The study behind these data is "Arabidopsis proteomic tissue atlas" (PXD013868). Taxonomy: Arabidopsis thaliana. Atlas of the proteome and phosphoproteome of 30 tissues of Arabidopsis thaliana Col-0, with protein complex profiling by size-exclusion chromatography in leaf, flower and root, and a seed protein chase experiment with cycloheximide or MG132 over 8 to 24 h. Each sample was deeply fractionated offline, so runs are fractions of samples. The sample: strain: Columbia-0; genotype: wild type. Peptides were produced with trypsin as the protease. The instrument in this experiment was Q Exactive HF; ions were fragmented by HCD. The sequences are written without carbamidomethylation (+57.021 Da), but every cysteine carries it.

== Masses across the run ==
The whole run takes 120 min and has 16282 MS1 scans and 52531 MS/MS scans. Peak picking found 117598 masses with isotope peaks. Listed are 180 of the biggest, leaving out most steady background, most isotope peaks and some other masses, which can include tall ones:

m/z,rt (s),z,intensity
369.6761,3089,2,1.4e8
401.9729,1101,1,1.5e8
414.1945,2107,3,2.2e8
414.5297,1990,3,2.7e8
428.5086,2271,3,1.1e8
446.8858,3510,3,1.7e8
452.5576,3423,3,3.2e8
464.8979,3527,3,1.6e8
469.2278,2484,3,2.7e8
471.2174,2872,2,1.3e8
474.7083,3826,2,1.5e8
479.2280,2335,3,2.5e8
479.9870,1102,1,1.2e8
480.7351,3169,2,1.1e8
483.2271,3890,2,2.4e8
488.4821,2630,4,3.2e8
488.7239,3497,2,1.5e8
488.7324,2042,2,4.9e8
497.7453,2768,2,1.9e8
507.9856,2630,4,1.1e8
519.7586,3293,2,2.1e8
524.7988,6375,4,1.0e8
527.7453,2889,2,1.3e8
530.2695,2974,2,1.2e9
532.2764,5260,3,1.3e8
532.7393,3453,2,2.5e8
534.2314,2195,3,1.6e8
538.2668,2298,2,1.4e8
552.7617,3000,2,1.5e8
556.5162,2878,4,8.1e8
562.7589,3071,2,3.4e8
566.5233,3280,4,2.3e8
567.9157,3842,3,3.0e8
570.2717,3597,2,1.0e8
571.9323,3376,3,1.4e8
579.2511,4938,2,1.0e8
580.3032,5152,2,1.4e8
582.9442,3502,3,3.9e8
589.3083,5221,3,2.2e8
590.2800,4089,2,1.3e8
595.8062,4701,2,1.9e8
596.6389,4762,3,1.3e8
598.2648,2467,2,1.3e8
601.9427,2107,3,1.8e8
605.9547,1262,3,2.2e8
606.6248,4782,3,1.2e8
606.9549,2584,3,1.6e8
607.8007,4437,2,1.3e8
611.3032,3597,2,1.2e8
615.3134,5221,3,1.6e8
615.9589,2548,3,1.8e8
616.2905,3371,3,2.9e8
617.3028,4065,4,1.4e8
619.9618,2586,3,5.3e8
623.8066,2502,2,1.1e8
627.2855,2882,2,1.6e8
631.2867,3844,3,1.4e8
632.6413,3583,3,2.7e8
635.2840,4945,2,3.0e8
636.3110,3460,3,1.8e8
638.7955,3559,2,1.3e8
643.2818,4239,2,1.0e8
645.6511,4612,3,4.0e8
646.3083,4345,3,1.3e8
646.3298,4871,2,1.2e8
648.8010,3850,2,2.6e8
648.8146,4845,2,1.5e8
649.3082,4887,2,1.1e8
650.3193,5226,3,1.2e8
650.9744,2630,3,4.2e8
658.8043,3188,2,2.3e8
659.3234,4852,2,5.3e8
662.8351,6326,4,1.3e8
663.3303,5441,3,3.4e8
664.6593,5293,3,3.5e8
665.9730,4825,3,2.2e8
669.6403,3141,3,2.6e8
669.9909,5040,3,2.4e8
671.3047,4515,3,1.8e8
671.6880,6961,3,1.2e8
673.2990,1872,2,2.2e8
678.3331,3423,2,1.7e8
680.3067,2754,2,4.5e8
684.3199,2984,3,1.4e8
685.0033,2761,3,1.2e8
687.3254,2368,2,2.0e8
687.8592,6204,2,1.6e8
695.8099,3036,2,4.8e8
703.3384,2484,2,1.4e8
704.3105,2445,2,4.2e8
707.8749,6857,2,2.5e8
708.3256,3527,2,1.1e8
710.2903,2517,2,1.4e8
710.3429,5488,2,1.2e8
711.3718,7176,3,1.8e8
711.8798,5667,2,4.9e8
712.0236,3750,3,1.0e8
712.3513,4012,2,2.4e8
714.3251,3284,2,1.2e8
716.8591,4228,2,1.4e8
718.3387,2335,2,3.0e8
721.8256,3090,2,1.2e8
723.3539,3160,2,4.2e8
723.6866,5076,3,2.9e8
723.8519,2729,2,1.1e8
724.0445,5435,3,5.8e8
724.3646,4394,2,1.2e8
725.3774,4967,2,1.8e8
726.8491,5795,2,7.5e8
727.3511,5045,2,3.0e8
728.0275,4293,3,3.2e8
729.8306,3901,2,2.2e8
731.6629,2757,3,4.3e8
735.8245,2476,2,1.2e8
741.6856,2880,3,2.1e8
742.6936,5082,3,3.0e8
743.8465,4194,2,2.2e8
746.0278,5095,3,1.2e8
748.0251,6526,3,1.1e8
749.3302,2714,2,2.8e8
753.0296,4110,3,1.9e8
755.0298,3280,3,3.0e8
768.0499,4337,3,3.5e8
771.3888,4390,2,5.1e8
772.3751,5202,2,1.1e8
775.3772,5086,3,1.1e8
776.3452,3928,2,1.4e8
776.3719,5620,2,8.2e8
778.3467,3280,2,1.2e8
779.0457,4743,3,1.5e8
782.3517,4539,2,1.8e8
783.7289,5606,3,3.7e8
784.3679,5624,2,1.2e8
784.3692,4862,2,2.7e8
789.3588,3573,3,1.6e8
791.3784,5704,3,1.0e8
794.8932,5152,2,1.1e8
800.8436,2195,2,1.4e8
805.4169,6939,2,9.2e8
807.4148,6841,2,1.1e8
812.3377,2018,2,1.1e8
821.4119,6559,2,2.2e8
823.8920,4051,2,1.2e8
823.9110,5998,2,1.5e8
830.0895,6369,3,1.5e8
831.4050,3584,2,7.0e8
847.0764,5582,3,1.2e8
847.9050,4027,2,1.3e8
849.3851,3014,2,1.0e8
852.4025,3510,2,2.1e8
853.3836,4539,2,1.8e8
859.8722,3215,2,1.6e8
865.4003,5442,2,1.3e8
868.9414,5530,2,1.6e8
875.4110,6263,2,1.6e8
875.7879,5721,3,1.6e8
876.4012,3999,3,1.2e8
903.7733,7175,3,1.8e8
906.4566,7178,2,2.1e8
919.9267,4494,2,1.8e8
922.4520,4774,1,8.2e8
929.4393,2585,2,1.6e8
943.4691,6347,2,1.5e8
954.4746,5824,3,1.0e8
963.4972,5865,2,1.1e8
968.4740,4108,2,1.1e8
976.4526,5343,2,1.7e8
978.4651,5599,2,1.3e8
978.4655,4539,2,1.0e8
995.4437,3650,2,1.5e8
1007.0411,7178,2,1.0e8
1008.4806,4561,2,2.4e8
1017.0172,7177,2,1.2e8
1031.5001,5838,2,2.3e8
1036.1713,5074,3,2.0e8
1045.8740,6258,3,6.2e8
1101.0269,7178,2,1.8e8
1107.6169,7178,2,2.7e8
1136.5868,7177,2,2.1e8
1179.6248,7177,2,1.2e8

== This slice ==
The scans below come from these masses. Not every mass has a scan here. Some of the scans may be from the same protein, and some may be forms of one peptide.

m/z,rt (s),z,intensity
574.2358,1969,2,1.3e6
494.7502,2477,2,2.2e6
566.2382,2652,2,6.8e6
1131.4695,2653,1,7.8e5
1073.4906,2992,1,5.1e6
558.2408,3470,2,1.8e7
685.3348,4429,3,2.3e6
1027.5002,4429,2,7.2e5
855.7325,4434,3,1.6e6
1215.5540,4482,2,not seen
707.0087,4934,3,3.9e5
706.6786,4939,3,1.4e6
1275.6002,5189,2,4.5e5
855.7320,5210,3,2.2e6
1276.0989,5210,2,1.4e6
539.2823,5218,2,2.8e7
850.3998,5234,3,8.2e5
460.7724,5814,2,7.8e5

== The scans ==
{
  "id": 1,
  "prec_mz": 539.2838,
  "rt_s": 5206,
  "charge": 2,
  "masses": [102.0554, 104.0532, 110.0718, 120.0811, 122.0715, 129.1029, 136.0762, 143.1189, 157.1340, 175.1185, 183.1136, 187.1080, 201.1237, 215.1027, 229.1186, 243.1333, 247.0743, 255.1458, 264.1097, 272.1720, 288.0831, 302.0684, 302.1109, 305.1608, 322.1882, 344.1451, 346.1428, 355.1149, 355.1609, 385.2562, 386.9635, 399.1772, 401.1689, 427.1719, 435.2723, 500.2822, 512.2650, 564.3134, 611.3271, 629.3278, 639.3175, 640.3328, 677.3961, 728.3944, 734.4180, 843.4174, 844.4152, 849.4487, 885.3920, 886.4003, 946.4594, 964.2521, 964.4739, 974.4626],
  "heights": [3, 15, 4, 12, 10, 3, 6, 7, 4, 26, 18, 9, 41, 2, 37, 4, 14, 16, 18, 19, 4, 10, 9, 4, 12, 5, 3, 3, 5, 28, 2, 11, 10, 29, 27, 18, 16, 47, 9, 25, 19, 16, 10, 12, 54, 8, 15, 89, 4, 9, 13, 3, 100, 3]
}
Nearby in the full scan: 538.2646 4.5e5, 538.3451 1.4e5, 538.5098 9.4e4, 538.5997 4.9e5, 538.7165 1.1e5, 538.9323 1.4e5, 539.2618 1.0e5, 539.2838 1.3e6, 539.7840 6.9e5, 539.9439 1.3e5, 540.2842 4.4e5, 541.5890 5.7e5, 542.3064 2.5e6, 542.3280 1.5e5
Candidate: IDDGLELFR, secure
Protein: Pentatricopeptide repeat-containing protein At1g12775, mitochondrial (At1g12775, Q9LPX2) (or a close relative)
Peaks accounted for:
- 102.06: Imm-E
- 120.08: Imm-F
- 175.12: y1
- 201.12: a2
- 229.12: b2
- 243.13: int. LE
- 288.08: int. DDG
- 305.16: y2-NH3
- 322.19: y2
- 344.15: b3
- 401.17: b4
- 435.27: y3
- 564.31: y4
- 677.40: y5
- 734.42: y6
- 849.45: y7
- 946.46: y8-H2O
- 964.47: y8

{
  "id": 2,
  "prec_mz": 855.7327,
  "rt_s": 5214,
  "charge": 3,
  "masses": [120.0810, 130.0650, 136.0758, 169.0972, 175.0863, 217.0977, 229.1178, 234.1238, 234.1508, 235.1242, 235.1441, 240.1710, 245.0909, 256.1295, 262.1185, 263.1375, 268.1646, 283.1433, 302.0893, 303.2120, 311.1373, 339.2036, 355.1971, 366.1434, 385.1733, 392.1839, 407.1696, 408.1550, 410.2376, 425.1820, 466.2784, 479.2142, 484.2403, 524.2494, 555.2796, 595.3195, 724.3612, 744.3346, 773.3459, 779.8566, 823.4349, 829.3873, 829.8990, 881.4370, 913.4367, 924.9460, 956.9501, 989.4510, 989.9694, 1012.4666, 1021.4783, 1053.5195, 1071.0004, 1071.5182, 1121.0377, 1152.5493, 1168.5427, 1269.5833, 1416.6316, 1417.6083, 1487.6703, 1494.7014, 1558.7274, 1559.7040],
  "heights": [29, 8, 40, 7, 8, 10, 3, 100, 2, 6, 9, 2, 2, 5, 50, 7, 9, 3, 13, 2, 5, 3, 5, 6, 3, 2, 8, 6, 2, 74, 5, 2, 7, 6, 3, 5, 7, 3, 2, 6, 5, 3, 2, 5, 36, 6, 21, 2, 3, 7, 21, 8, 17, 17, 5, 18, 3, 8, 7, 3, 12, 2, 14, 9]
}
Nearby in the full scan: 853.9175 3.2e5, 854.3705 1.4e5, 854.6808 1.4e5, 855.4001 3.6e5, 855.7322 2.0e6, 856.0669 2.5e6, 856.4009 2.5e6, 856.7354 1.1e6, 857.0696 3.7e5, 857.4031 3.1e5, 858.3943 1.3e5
Candidate: NFYVESPAVAAM(+15.99)TDTEVEEYRK, secure
Protein: DEAD-box ATP-dependent RNA helicase 20 (RH20, Q9C718)
Peaks accounted for:
- 120.08: Imm-F
- 136.08: Imm-Y
- 169.10: int. PA
- 229.12: int. VE
- 234.12: a2
- 235.14: int. YV-CO
- 245.09: b2-NH3
- 256.13: int. SPA
- 262.12: b2
- 263.14: int. YV
- 268.16: int. PAV
- 283.14: int. FY-CO
- 303.21: y2
- 311.14: int. FY
- 339.20: int. PAVA
- 355.20: int. SPAV
- 385.17: int. ESPA
- 392.18: int. YVE
- 407.17: b3-H2O
- 408.16: b3-NH3
- 410.24: int. PAVAA
- 425.18: b3
- 466.28: y3
- 479.21: int. YVES
- 524.25: b4
- 595.32: y4
- 724.36: y5
- 744.33: y12^2
- 779.86: y13^2
- 823.43: y6
- 829.39: y14^2
- 881.44: y16-CH4SO^2
- 913.44: y16^2
- 924.95: y17-CH4SO^2
- 956.95: y17^2
- 1012.47: y18-H2O^2
- 1021.48: y18^2
- 1053.52: y8
- 1071.00: y19^2
- 1152.55: y20^2
- 1168.54: y9
- 1269.58: y10
- 1416.63: y11
- 1487.67: y12
- 1494.70: y13-CH4SO
- 1558.73: y13

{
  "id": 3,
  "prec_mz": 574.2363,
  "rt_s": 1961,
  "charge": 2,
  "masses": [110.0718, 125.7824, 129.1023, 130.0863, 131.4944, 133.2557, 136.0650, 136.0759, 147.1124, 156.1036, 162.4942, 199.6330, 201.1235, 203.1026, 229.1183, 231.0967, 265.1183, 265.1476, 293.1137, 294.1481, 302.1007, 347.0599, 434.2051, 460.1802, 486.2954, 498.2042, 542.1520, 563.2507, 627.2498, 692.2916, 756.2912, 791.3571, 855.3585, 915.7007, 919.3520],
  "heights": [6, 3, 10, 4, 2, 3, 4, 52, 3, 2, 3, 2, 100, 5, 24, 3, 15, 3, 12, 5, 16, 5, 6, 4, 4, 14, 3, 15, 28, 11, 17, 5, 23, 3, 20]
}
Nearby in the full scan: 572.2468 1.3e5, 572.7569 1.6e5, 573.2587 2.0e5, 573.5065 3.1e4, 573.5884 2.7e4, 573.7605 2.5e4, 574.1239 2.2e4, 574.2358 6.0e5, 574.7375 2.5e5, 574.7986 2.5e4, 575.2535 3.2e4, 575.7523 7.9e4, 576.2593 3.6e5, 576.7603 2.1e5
Candidate: DIYEEGM(+15.99)M(+15.99)K, secure
Protein: Uncharacterized protein (At5g28740, A0A178ULT4)
Peaks accounted for:
- 129.10: y1-H2O
- 130.09: y1-NH3
- 136.08: Imm-Y
- 147.11: y1
- 201.12: a2
- 229.12: b2
- 265.12: int. YE-CO
- 293.11: int. YE
- 294.15: y2
- 434.21: y4-CH4SO
- 460.18: y7^2
- 498.20: y4
- 563.25: y5-CH4SO
- 627.25: y5
- 692.29: y6-CH4SO
- 756.29: y6
- 855.36: y7-CH4SO
- 919.35: y7

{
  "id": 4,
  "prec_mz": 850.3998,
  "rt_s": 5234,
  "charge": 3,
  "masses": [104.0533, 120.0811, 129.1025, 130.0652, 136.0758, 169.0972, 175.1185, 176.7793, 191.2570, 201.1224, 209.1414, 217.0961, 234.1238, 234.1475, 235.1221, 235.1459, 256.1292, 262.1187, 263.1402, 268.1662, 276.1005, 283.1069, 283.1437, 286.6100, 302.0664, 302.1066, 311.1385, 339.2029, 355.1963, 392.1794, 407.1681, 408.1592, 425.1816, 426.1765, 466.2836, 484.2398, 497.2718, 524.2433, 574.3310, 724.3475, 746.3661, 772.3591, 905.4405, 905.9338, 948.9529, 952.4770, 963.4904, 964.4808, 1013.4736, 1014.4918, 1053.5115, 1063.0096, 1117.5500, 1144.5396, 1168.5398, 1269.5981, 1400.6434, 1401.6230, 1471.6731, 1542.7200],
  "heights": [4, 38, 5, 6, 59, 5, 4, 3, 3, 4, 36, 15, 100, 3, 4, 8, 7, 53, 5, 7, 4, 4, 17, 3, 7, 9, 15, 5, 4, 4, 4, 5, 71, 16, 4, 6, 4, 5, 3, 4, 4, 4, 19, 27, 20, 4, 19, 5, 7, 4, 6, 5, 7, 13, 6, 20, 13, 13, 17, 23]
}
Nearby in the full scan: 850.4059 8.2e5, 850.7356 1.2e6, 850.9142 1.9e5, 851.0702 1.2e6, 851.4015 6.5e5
Compared with scan 2, this peptide measures about 16.00 Da lighter. Shared peaks include scan 2's b2, b3, b4, y3, y8, y9 and y10. Moved by the same mass, divided by the ion's charge: that scan's y11 to 1400.64, y12 to 1471.67, y13 to 1542.72, y16^2 to 905.44, y17^2 to 948.95.
Candidate: NFYVESPAVAAMTDTEVEEYRK, secure
Protein: DEAD-box ATP-dependent RNA helicase 20 (RH20, Q9C718)
Peaks accounted for:
- 104.05: Imm-M
- 120.08: Imm-F
- 129.10: y1-H2O
- 136.08: Imm-Y
- 169.10: int. PA
- 234.12: a2
- 235.15: int. YV-CO
- 256.13: int. SPA
- 262.12: b2
- 263.14: int. YV
- 268.17: int. PAV
- 283.14: int. FY-CO
- 311.14: int. FY
- 339.20: int. PAVA
- 355.20: int. SPAV
- 392.18: int. YVE
- 407.17: b3-H2O
- 408.16: b3-NH3
- 425.18: b3
- 466.28: y3
- 524.24: b4
- 905.44: y16^2
- 948.95: y17^2
- 952.48: y7
- 1013.47: y18^2
- 1053.51: y8
- 1063.01: y19^2
- 1144.54: y20^2
- 1168.54: y9
- 1269.60: y10
- 1400.64: y11
- 1471.67: y12
- 1542.72: y13

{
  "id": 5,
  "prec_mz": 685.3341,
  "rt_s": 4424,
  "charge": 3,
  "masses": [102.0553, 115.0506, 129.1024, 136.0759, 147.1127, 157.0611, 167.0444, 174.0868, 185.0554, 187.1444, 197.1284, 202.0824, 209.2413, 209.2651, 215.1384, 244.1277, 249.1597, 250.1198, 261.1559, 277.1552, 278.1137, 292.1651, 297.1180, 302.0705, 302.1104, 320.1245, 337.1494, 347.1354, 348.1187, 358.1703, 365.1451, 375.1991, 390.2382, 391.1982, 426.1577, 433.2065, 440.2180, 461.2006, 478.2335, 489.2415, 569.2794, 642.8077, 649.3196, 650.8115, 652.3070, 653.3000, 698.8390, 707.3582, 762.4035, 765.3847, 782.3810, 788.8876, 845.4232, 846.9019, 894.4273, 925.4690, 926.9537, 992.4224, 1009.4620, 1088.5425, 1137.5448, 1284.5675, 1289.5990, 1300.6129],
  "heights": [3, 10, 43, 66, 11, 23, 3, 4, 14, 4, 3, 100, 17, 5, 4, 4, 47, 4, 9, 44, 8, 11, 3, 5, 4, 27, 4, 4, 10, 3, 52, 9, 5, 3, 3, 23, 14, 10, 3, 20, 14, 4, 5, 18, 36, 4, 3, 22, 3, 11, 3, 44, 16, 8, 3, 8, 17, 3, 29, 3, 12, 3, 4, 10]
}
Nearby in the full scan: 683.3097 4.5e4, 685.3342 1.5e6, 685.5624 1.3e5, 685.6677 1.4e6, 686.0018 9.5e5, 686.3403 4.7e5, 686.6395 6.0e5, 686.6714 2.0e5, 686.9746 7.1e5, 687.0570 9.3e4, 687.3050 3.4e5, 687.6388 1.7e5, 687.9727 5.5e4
Candidate: SNYLYLYKDEIYNNNK, secure
Protein: Protein SHI RELATED SEQUENCE 5 (SRS5, Q9LQZ5)
Peaks accounted for:
- 102.06: Imm-E
- 129.10: y1-H2O
- 136.08: Imm-Y
- 147.11: y1
- 174.09: a2
- 185.06: b2-NH3
- 202.08: b2
- 244.13: y2-NH3
- 249.16: int. YL-CO
- 250.12: int. NY-CO
- 261.16: y2
- 277.16: int. YL
- 278.11: int. NY
- 292.17: int. YK
- 337.15: a3
- 347.14: b3-H2O
- 348.12: b3-NH3
- 358.17: y3-NH3
- 365.15: b3
- 375.20: y3
- 390.24: int. LYL
- 391.20: int. NYL
- 440.22: int. YLY
- 461.20: b4-NH3
- 478.23: b4
- 489.24: y4
- 569.28: y9^2
- 650.81: y10^2
- 652.31: y5
- 698.84: y11-NH3^2
- 707.36: y11^2
- 765.38: y6
- 788.89: y12^2
- 845.42: y13^2
- 894.43: y7
- 926.95: y14^2
- 992.42: y8-NH3
- 1009.46: y8
- 1137.54: y9
- 1289.60: b10
- 1300.61: y10

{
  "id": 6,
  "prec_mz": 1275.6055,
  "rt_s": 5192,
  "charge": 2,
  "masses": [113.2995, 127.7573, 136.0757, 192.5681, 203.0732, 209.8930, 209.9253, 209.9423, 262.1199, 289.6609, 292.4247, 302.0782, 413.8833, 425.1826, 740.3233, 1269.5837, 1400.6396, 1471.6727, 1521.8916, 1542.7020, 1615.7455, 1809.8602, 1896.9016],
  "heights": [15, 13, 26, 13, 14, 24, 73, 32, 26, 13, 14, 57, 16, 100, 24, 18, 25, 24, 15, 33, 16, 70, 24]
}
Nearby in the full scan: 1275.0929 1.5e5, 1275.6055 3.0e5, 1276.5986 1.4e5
Candidate: NFYVESPAVAAMTDTEVEEYRK isolated at M+1, probable
Protein: DEAD-box ATP-dependent RNA helicase 20 (RH20, Q9C718)
Peaks accounted for:
- 136.08: Imm-Y
- 262.12: b2
- 425.18: b3
- 740.32: b6
- 1269.58: y10
- 1400.64: y11
- 1471.67: y12
- 1542.70: y13
- 1809.86: y16
- 1896.90: y17

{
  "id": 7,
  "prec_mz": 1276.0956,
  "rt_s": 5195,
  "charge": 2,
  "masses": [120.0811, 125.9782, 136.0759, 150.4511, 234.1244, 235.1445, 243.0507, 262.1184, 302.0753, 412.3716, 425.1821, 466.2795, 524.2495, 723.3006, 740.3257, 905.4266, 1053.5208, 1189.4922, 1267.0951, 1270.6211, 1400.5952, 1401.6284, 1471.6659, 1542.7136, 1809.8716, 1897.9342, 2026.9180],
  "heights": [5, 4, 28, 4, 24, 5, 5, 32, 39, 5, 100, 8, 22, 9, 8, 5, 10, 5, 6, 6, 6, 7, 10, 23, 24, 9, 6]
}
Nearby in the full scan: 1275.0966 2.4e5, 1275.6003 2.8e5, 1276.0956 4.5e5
Candidate: NFYVESPAVAAMTDTEVEEYRK isolated at M+2, probable
Protein: DEAD-box ATP-dependent RNA helicase 20 (RH20, Q9C718)
Peaks accounted for:
- 120.08: Imm-F
- 136.08: Imm-Y
- 234.12: a2
- 262.12: b2
- 425.18: b3
- 466.28: y3
- 524.25: b4
- 723.30: b6-NH3
- 740.33: b6
- 1053.52: y8
- 1471.67: y12
- 1542.71: y13
- 1809.87: y16

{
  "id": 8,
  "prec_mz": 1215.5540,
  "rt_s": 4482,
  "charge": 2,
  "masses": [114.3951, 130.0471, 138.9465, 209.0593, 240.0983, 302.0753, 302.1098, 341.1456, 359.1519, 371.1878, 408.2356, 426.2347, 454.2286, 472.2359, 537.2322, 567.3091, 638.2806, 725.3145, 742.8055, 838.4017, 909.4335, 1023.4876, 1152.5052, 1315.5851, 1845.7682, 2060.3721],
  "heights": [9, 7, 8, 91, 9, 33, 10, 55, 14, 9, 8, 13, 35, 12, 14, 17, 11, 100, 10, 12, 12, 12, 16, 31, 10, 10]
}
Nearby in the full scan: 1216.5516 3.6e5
Candidate: EQTLLEENSAYENAISTCETK, secure
Protein: Uncharacterized protein (AXX17_At5g15450, A0A178UCG8)
Peaks accounted for:
- 240.10: b2-H2O
- 341.15: b3-H2O
- 359.15: b3
- 454.23: b4-H2O
- 472.24: b4
- 537.23: y4
- 567.31: b5-H2O
- 638.28: y5
- 725.31: y6
- 838.40: y7
- 909.43: y8
- 1023.49: y9
- 1152.51: y10
- 1315.59: y11
- 1845.77: y16

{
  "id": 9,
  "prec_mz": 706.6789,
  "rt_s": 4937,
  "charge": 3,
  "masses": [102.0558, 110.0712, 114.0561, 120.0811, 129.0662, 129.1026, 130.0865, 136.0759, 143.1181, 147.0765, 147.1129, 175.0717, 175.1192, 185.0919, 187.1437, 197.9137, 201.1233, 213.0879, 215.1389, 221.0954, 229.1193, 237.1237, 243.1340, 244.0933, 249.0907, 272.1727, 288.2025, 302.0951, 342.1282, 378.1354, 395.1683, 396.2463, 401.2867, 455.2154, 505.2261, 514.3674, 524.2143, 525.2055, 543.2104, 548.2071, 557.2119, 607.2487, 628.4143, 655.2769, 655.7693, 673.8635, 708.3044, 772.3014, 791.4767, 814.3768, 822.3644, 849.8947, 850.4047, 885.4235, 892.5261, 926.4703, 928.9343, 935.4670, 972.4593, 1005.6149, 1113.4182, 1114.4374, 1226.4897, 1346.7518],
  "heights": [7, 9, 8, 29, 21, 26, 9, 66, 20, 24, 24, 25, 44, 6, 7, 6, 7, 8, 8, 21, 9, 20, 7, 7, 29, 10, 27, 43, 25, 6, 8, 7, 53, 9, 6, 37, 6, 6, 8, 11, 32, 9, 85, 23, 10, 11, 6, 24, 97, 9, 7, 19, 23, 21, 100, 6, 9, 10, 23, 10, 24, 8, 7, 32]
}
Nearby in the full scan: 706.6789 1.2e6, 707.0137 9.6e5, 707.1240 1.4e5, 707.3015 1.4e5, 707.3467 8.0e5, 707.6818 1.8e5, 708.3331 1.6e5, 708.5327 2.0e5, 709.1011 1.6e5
Candidate: M(+15.99)TEEGHAPDELTYNILIR, secure
Protein: Pentatricopeptide repeat-containing protein At1g12775, mitochondrial (At1g12775, Q9LPX2)
Peaks accounted for:
- 102.06: Imm-E
- 110.07: Imm-H
- 136.08: Imm-Y
- 175.12: y1
- 185.09: b2-CH4SO
- 187.14: int. LT-CO
- 213.09: int. PD
- 215.14: int. LT
- 221.10: a2
- 243.13: int. EL
- 249.09: b2
- 288.20: y2
- 342.13: b6-H2O^2
- 378.14: b3
- 395.17: int. EGHA
- 396.25: y6^2
- 401.29: y3
- 455.22: int. PDEL
- 514.37: y4
- 548.21: b10-H2O^2
- 557.21: b10^2
- 628.41: y5
- 655.28: b12-H2O^2
- 673.86: y11^2
- 772.30: b7
- 791.48: y6
- 892.53: y7
- 926.47: y16-H2O^2
- 935.47: y16^2
- 972.46: b17^2
- 1005.61: y8
- 1113.42: b10
- 1226.49: b11
- 1346.75: y11

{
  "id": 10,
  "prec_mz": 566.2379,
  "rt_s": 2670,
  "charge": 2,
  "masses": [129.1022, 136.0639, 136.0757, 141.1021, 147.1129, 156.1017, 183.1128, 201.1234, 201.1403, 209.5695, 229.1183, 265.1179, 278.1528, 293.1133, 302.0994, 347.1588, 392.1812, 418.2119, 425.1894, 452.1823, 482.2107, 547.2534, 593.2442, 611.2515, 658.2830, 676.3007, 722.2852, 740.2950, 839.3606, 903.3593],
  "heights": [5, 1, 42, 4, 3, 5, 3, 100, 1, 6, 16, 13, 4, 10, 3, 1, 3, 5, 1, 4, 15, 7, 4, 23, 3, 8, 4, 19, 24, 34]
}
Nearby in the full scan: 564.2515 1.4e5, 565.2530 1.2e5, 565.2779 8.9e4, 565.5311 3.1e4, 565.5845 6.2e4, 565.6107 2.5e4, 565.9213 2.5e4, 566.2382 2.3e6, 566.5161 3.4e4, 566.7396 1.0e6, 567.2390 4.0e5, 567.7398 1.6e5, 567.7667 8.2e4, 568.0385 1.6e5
Against scan 3, this peptide measures about 16.00 Da lighter. The peaks in common include scan 3's b2 and y1. Shifted by that mass: that scan's y2 to 278.15, y4 to 482.21, y5 to 611.25, y6 to 740.30, y7 to 903.36.
Candidate: DIYEEGM(+15.99)MK, probable; alternatively DIYEEGMM(+15.99)K, outside chance
The site of the modification is ambiguous.
Protein: Uncharacterized protein (At5g28740, A0A178ULT4)
Peaks accounted for (top candidate):
- 129.10: y1-H2O
- 136.08: Imm-Y
- 147.11: y1
- 201.12: a2
- 229.12: b2
- 265.12: int. YE-CO
- 278.15: y2
- 293.11: int. YE
- 392.18: b3
- 418.21: y4-CH4SO
- 425.19: y3
- 452.18: y7^2
- 482.21: y4
- 547.25: y5-CH4SO
- 593.24: y5-H2O
- 611.25: y5
- 676.30: y6-CH4SO
- 722.29: y6-H2O
- 740.30: y6
- 839.36: y7-CH4SO
- 903.36: y7

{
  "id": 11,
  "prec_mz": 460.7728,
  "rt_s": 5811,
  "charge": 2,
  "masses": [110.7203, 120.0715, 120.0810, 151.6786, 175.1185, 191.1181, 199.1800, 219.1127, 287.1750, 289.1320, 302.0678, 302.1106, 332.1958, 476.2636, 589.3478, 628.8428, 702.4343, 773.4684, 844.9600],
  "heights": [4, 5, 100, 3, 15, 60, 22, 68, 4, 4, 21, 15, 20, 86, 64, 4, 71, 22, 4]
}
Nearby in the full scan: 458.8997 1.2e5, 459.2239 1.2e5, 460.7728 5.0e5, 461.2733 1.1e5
Candidate: FALIGLMR, secure
Protein: ARM repeat superfamily protein (At5g06120, F4K2C1)
Peaks accounted for:
- 120.08: Imm-F
- 175.12: y1
- 191.12: a2
- 219.11: b2
- 289.13: y2-NH3
- 332.20: b3
- 476.26: y4
- 589.35: y5
- 702.43: y6
- 773.47: y7

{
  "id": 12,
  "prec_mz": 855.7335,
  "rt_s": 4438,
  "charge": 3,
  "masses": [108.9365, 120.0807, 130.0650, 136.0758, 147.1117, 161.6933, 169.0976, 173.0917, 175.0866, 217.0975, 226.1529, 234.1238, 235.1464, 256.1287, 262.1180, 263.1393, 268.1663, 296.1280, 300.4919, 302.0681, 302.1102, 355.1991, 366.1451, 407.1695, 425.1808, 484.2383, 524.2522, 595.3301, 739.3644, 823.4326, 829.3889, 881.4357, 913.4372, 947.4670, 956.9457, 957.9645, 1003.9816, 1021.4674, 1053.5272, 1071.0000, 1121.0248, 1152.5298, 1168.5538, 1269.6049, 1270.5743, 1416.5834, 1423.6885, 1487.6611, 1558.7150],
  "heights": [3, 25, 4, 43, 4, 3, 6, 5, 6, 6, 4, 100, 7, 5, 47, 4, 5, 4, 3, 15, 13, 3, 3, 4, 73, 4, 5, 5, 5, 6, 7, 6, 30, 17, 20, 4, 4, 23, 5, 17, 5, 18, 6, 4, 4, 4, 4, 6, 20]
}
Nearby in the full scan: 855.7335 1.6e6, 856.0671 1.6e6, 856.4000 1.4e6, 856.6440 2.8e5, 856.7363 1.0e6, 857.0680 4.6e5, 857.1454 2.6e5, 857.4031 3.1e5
The same precursor as scan 2, but 13 min earlier. The peaks in common include scan 2's y12, y13, y14^2, y16^2, y17^2, y18^2, y19^2 and y20^2.
Candidate: NFYVESPAVAAM(+15.99)TDTEVEEYRK, secure
Protein: DEAD-box ATP-dependent RNA helicase 20 (RH20, Q9C718)
Peaks accounted for:
- 120.08: Imm-F
- 136.08: Imm-Y
- 147.11: y1
- 169.10: int. PA
- 234.12: a2
- 256.13: int. SPA
- 262.12: b2
- 263.14: int. YV
- 268.17: int. PAV
- 355.20: int. SPAV
- 407.17: b3-H2O
- 425.18: b3
- 524.25: b4
- 595.33: y4
- 823.43: y6
- 829.39: y14^2
- 881.44: y16-CH4SO^2
- 913.44: y16^2
- 956.95: y17^2
- 1021.47: y18^2
- 1053.53: y8
- 1071.00: y19^2
- 1152.53: y20^2
- 1168.55: y9
- 1269.60: y10
- 1487.66: y12
- 1558.72: y13

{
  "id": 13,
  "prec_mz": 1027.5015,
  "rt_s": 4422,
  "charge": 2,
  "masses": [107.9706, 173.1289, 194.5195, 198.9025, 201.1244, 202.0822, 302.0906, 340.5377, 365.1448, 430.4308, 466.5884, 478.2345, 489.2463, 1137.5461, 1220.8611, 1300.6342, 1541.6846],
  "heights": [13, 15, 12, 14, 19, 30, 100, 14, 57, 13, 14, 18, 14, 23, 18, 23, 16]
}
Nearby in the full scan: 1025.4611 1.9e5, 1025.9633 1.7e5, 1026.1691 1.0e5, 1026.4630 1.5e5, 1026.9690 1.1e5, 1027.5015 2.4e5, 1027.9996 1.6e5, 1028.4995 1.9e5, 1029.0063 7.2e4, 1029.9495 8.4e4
Same neutral mass as scan 5, at another charge and at about the same time. Recurring here: that scan's b2, b3, b4, y4, y9 and y10.
Candidate: SNYLYLYKDEIYNNNK, probable
Protein: Protein SHI RELATED SEQUENCE 5 (SRS5, Q9LQZ5)
Peaks accounted for:
- 202.08: b2
- 365.14: b3
- 478.23: b4
- 489.25: y4
- 1137.55: y9
- 1300.63: y10

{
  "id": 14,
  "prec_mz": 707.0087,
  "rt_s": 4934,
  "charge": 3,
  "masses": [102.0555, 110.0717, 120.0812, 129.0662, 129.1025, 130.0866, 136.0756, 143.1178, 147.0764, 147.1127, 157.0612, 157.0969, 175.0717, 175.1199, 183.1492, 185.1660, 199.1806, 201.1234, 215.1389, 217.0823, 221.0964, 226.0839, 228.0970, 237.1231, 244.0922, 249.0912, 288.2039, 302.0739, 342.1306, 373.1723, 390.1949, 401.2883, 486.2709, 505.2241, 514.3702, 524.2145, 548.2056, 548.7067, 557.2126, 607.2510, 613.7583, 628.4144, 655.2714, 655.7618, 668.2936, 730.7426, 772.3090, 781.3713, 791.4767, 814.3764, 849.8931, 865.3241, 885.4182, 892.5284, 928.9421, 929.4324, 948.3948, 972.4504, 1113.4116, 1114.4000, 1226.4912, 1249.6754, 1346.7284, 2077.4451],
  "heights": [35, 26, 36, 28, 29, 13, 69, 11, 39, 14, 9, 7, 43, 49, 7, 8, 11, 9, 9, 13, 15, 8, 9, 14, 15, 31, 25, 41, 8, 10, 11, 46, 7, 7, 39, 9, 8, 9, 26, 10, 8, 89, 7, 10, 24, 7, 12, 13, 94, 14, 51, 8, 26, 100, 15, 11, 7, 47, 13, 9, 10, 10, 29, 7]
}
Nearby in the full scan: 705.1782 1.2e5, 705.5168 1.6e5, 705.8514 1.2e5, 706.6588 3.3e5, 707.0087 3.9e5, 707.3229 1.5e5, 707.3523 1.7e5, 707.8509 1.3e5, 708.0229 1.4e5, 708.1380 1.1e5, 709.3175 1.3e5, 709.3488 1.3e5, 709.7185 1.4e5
Candidate: M(+15.99)TEEGHAPDELTYNILIR isolated at M+1, secure
Protein: Pentatricopeptide repeat-containing protein At1g12775, mitochondrial (At1g12775, Q9LPX2)
Peaks accounted for:
- 102.06: Imm-E
- 110.07: Imm-H
- 136.08: Imm-Y
- 175.12: y1
- 215.14: int. LT
- 221.10: a2
- 249.09: b2
- 288.20: y2
- 342.13: b6-H2O^2
- 401.29: y3
- 514.37: y4
- 548.21: b10-H2O^2
- 548.71: b10-H2O^2 isotope
- 557.21: b10^2
- 613.76: b11^2
- 628.41: y5
- 655.27: b12-H2O^2
- 791.48: y6
- 892.53: y7
- 972.45: b17^2
- 1113.41: b10
- 1226.49: b11
- 1249.68: y10
- 1346.73: y11

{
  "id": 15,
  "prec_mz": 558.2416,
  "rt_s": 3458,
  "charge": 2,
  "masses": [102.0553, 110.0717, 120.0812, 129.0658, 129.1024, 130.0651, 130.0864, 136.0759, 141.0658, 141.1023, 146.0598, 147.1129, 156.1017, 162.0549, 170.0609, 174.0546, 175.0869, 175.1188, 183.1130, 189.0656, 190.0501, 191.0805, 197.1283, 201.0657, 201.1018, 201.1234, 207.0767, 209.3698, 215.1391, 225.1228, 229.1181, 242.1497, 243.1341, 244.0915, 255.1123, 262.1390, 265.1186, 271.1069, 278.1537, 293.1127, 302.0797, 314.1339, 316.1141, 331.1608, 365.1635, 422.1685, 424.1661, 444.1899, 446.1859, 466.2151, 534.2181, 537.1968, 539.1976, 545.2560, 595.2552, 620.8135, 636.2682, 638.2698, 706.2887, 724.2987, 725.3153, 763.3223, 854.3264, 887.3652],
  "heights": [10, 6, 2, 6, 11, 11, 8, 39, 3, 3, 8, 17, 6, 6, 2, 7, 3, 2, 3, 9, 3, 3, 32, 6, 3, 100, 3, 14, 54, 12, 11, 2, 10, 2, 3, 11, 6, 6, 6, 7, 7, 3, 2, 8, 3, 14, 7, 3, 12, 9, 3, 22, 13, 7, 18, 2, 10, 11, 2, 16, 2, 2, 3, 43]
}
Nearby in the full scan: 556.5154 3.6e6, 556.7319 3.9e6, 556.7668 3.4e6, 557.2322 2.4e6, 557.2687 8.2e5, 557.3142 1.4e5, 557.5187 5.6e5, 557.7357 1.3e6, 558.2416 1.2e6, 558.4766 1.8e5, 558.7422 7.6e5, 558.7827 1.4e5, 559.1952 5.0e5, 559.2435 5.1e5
Compared with scan 10, the neutral mass is about 15.99 Da lighter. The peaks in common include scan 10's b2, y1 and y2. Moved by the same mass, divided by the ion's charge: scan 10's y4 to 466.22, y5 to 595.26, y6 to 724.30, y7 to 887.37, y7^2 to 444.19.
Candidate: DIYEEGMMK, secure
Protein: Uncharacterized protein (At5g28740, A0A178ULT4)
Peaks accounted for:
- 102.06: Imm-E
- 129.10: y1-H2O
- 130.09: y1-NH3
- 136.08: Imm-Y
- 147.11: y1
- 201.12: a2
- 229.12: b2
- 265.12: int. YE-CO
- 278.15: y2
- 293.11: int. YE
- 316.11: int. EEG
- 444.19: y7^2
- 466.22: y4
- 595.26: y5
- 706.29: y6-H2O
- 724.30: y6
- 887.37: y7

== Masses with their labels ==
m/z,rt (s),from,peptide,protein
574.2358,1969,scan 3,DIYEEGM(+15.99)M(+15.99)K,Uncharacterized protein (A0A178ULT4)
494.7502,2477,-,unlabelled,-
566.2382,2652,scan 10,DIYEEGM(+15.99)MK (site uncertain),Uncharacterized protein (A0A178ULT4)
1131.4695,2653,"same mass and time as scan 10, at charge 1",DIYEEGM(+15.99)MK (site uncertain),Uncharacterized protein (A0A178ULT4)
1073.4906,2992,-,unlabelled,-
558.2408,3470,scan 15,DIYEEGMMK,Uncharacterized protein (A0A178ULT4)
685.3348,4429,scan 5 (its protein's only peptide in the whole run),SNYLYLYKDEIYNNNK,SRS5 (rests on one peptide)
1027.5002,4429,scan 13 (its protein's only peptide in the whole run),SNYLYLYKDEIYNNNK,SRS5 (rests on one peptide)
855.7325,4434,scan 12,NFYVESPAVAAM(+15.99)TDTEVEEYRK,RH20
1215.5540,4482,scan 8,EQTLLEENSAYENAISTCETK,Uncharacterized protein (A0A178UCG8)
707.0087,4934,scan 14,M(+15.99)TEEGHAPDELTYNILIR isolated at M+1,At1g12775
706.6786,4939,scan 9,M(+15.99)TEEGHAPDELTYNILIR,At1g12775
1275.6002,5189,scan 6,NFYVESPAVAAMTDTEVEEYRK isolated at M+1,RH20
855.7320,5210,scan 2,NFYVESPAVAAM(+15.99)TDTEVEEYRK,RH20
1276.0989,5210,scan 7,NFYVESPAVAAMTDTEVEEYRK isolated at M+2,RH20
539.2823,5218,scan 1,IDDGLELFR,At1g12775 (or a close relative)
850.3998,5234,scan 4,NFYVESPAVAAMTDTEVEEYRK,RH20
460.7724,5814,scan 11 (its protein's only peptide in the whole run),FALIGLMR,ARM repeat superfamily protein (F4K2C1) (rests on one peptide)

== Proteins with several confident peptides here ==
- Scans 1, 9 and 14: 2 peptides of Pentatricopeptide repeat-containing protein At1g12775, mitochondrial (At1g12775, Q9LPX2). These scans cover residues 419-427 and 569-586 of its 644 residues. 1 of the peptides could also come from a close relative.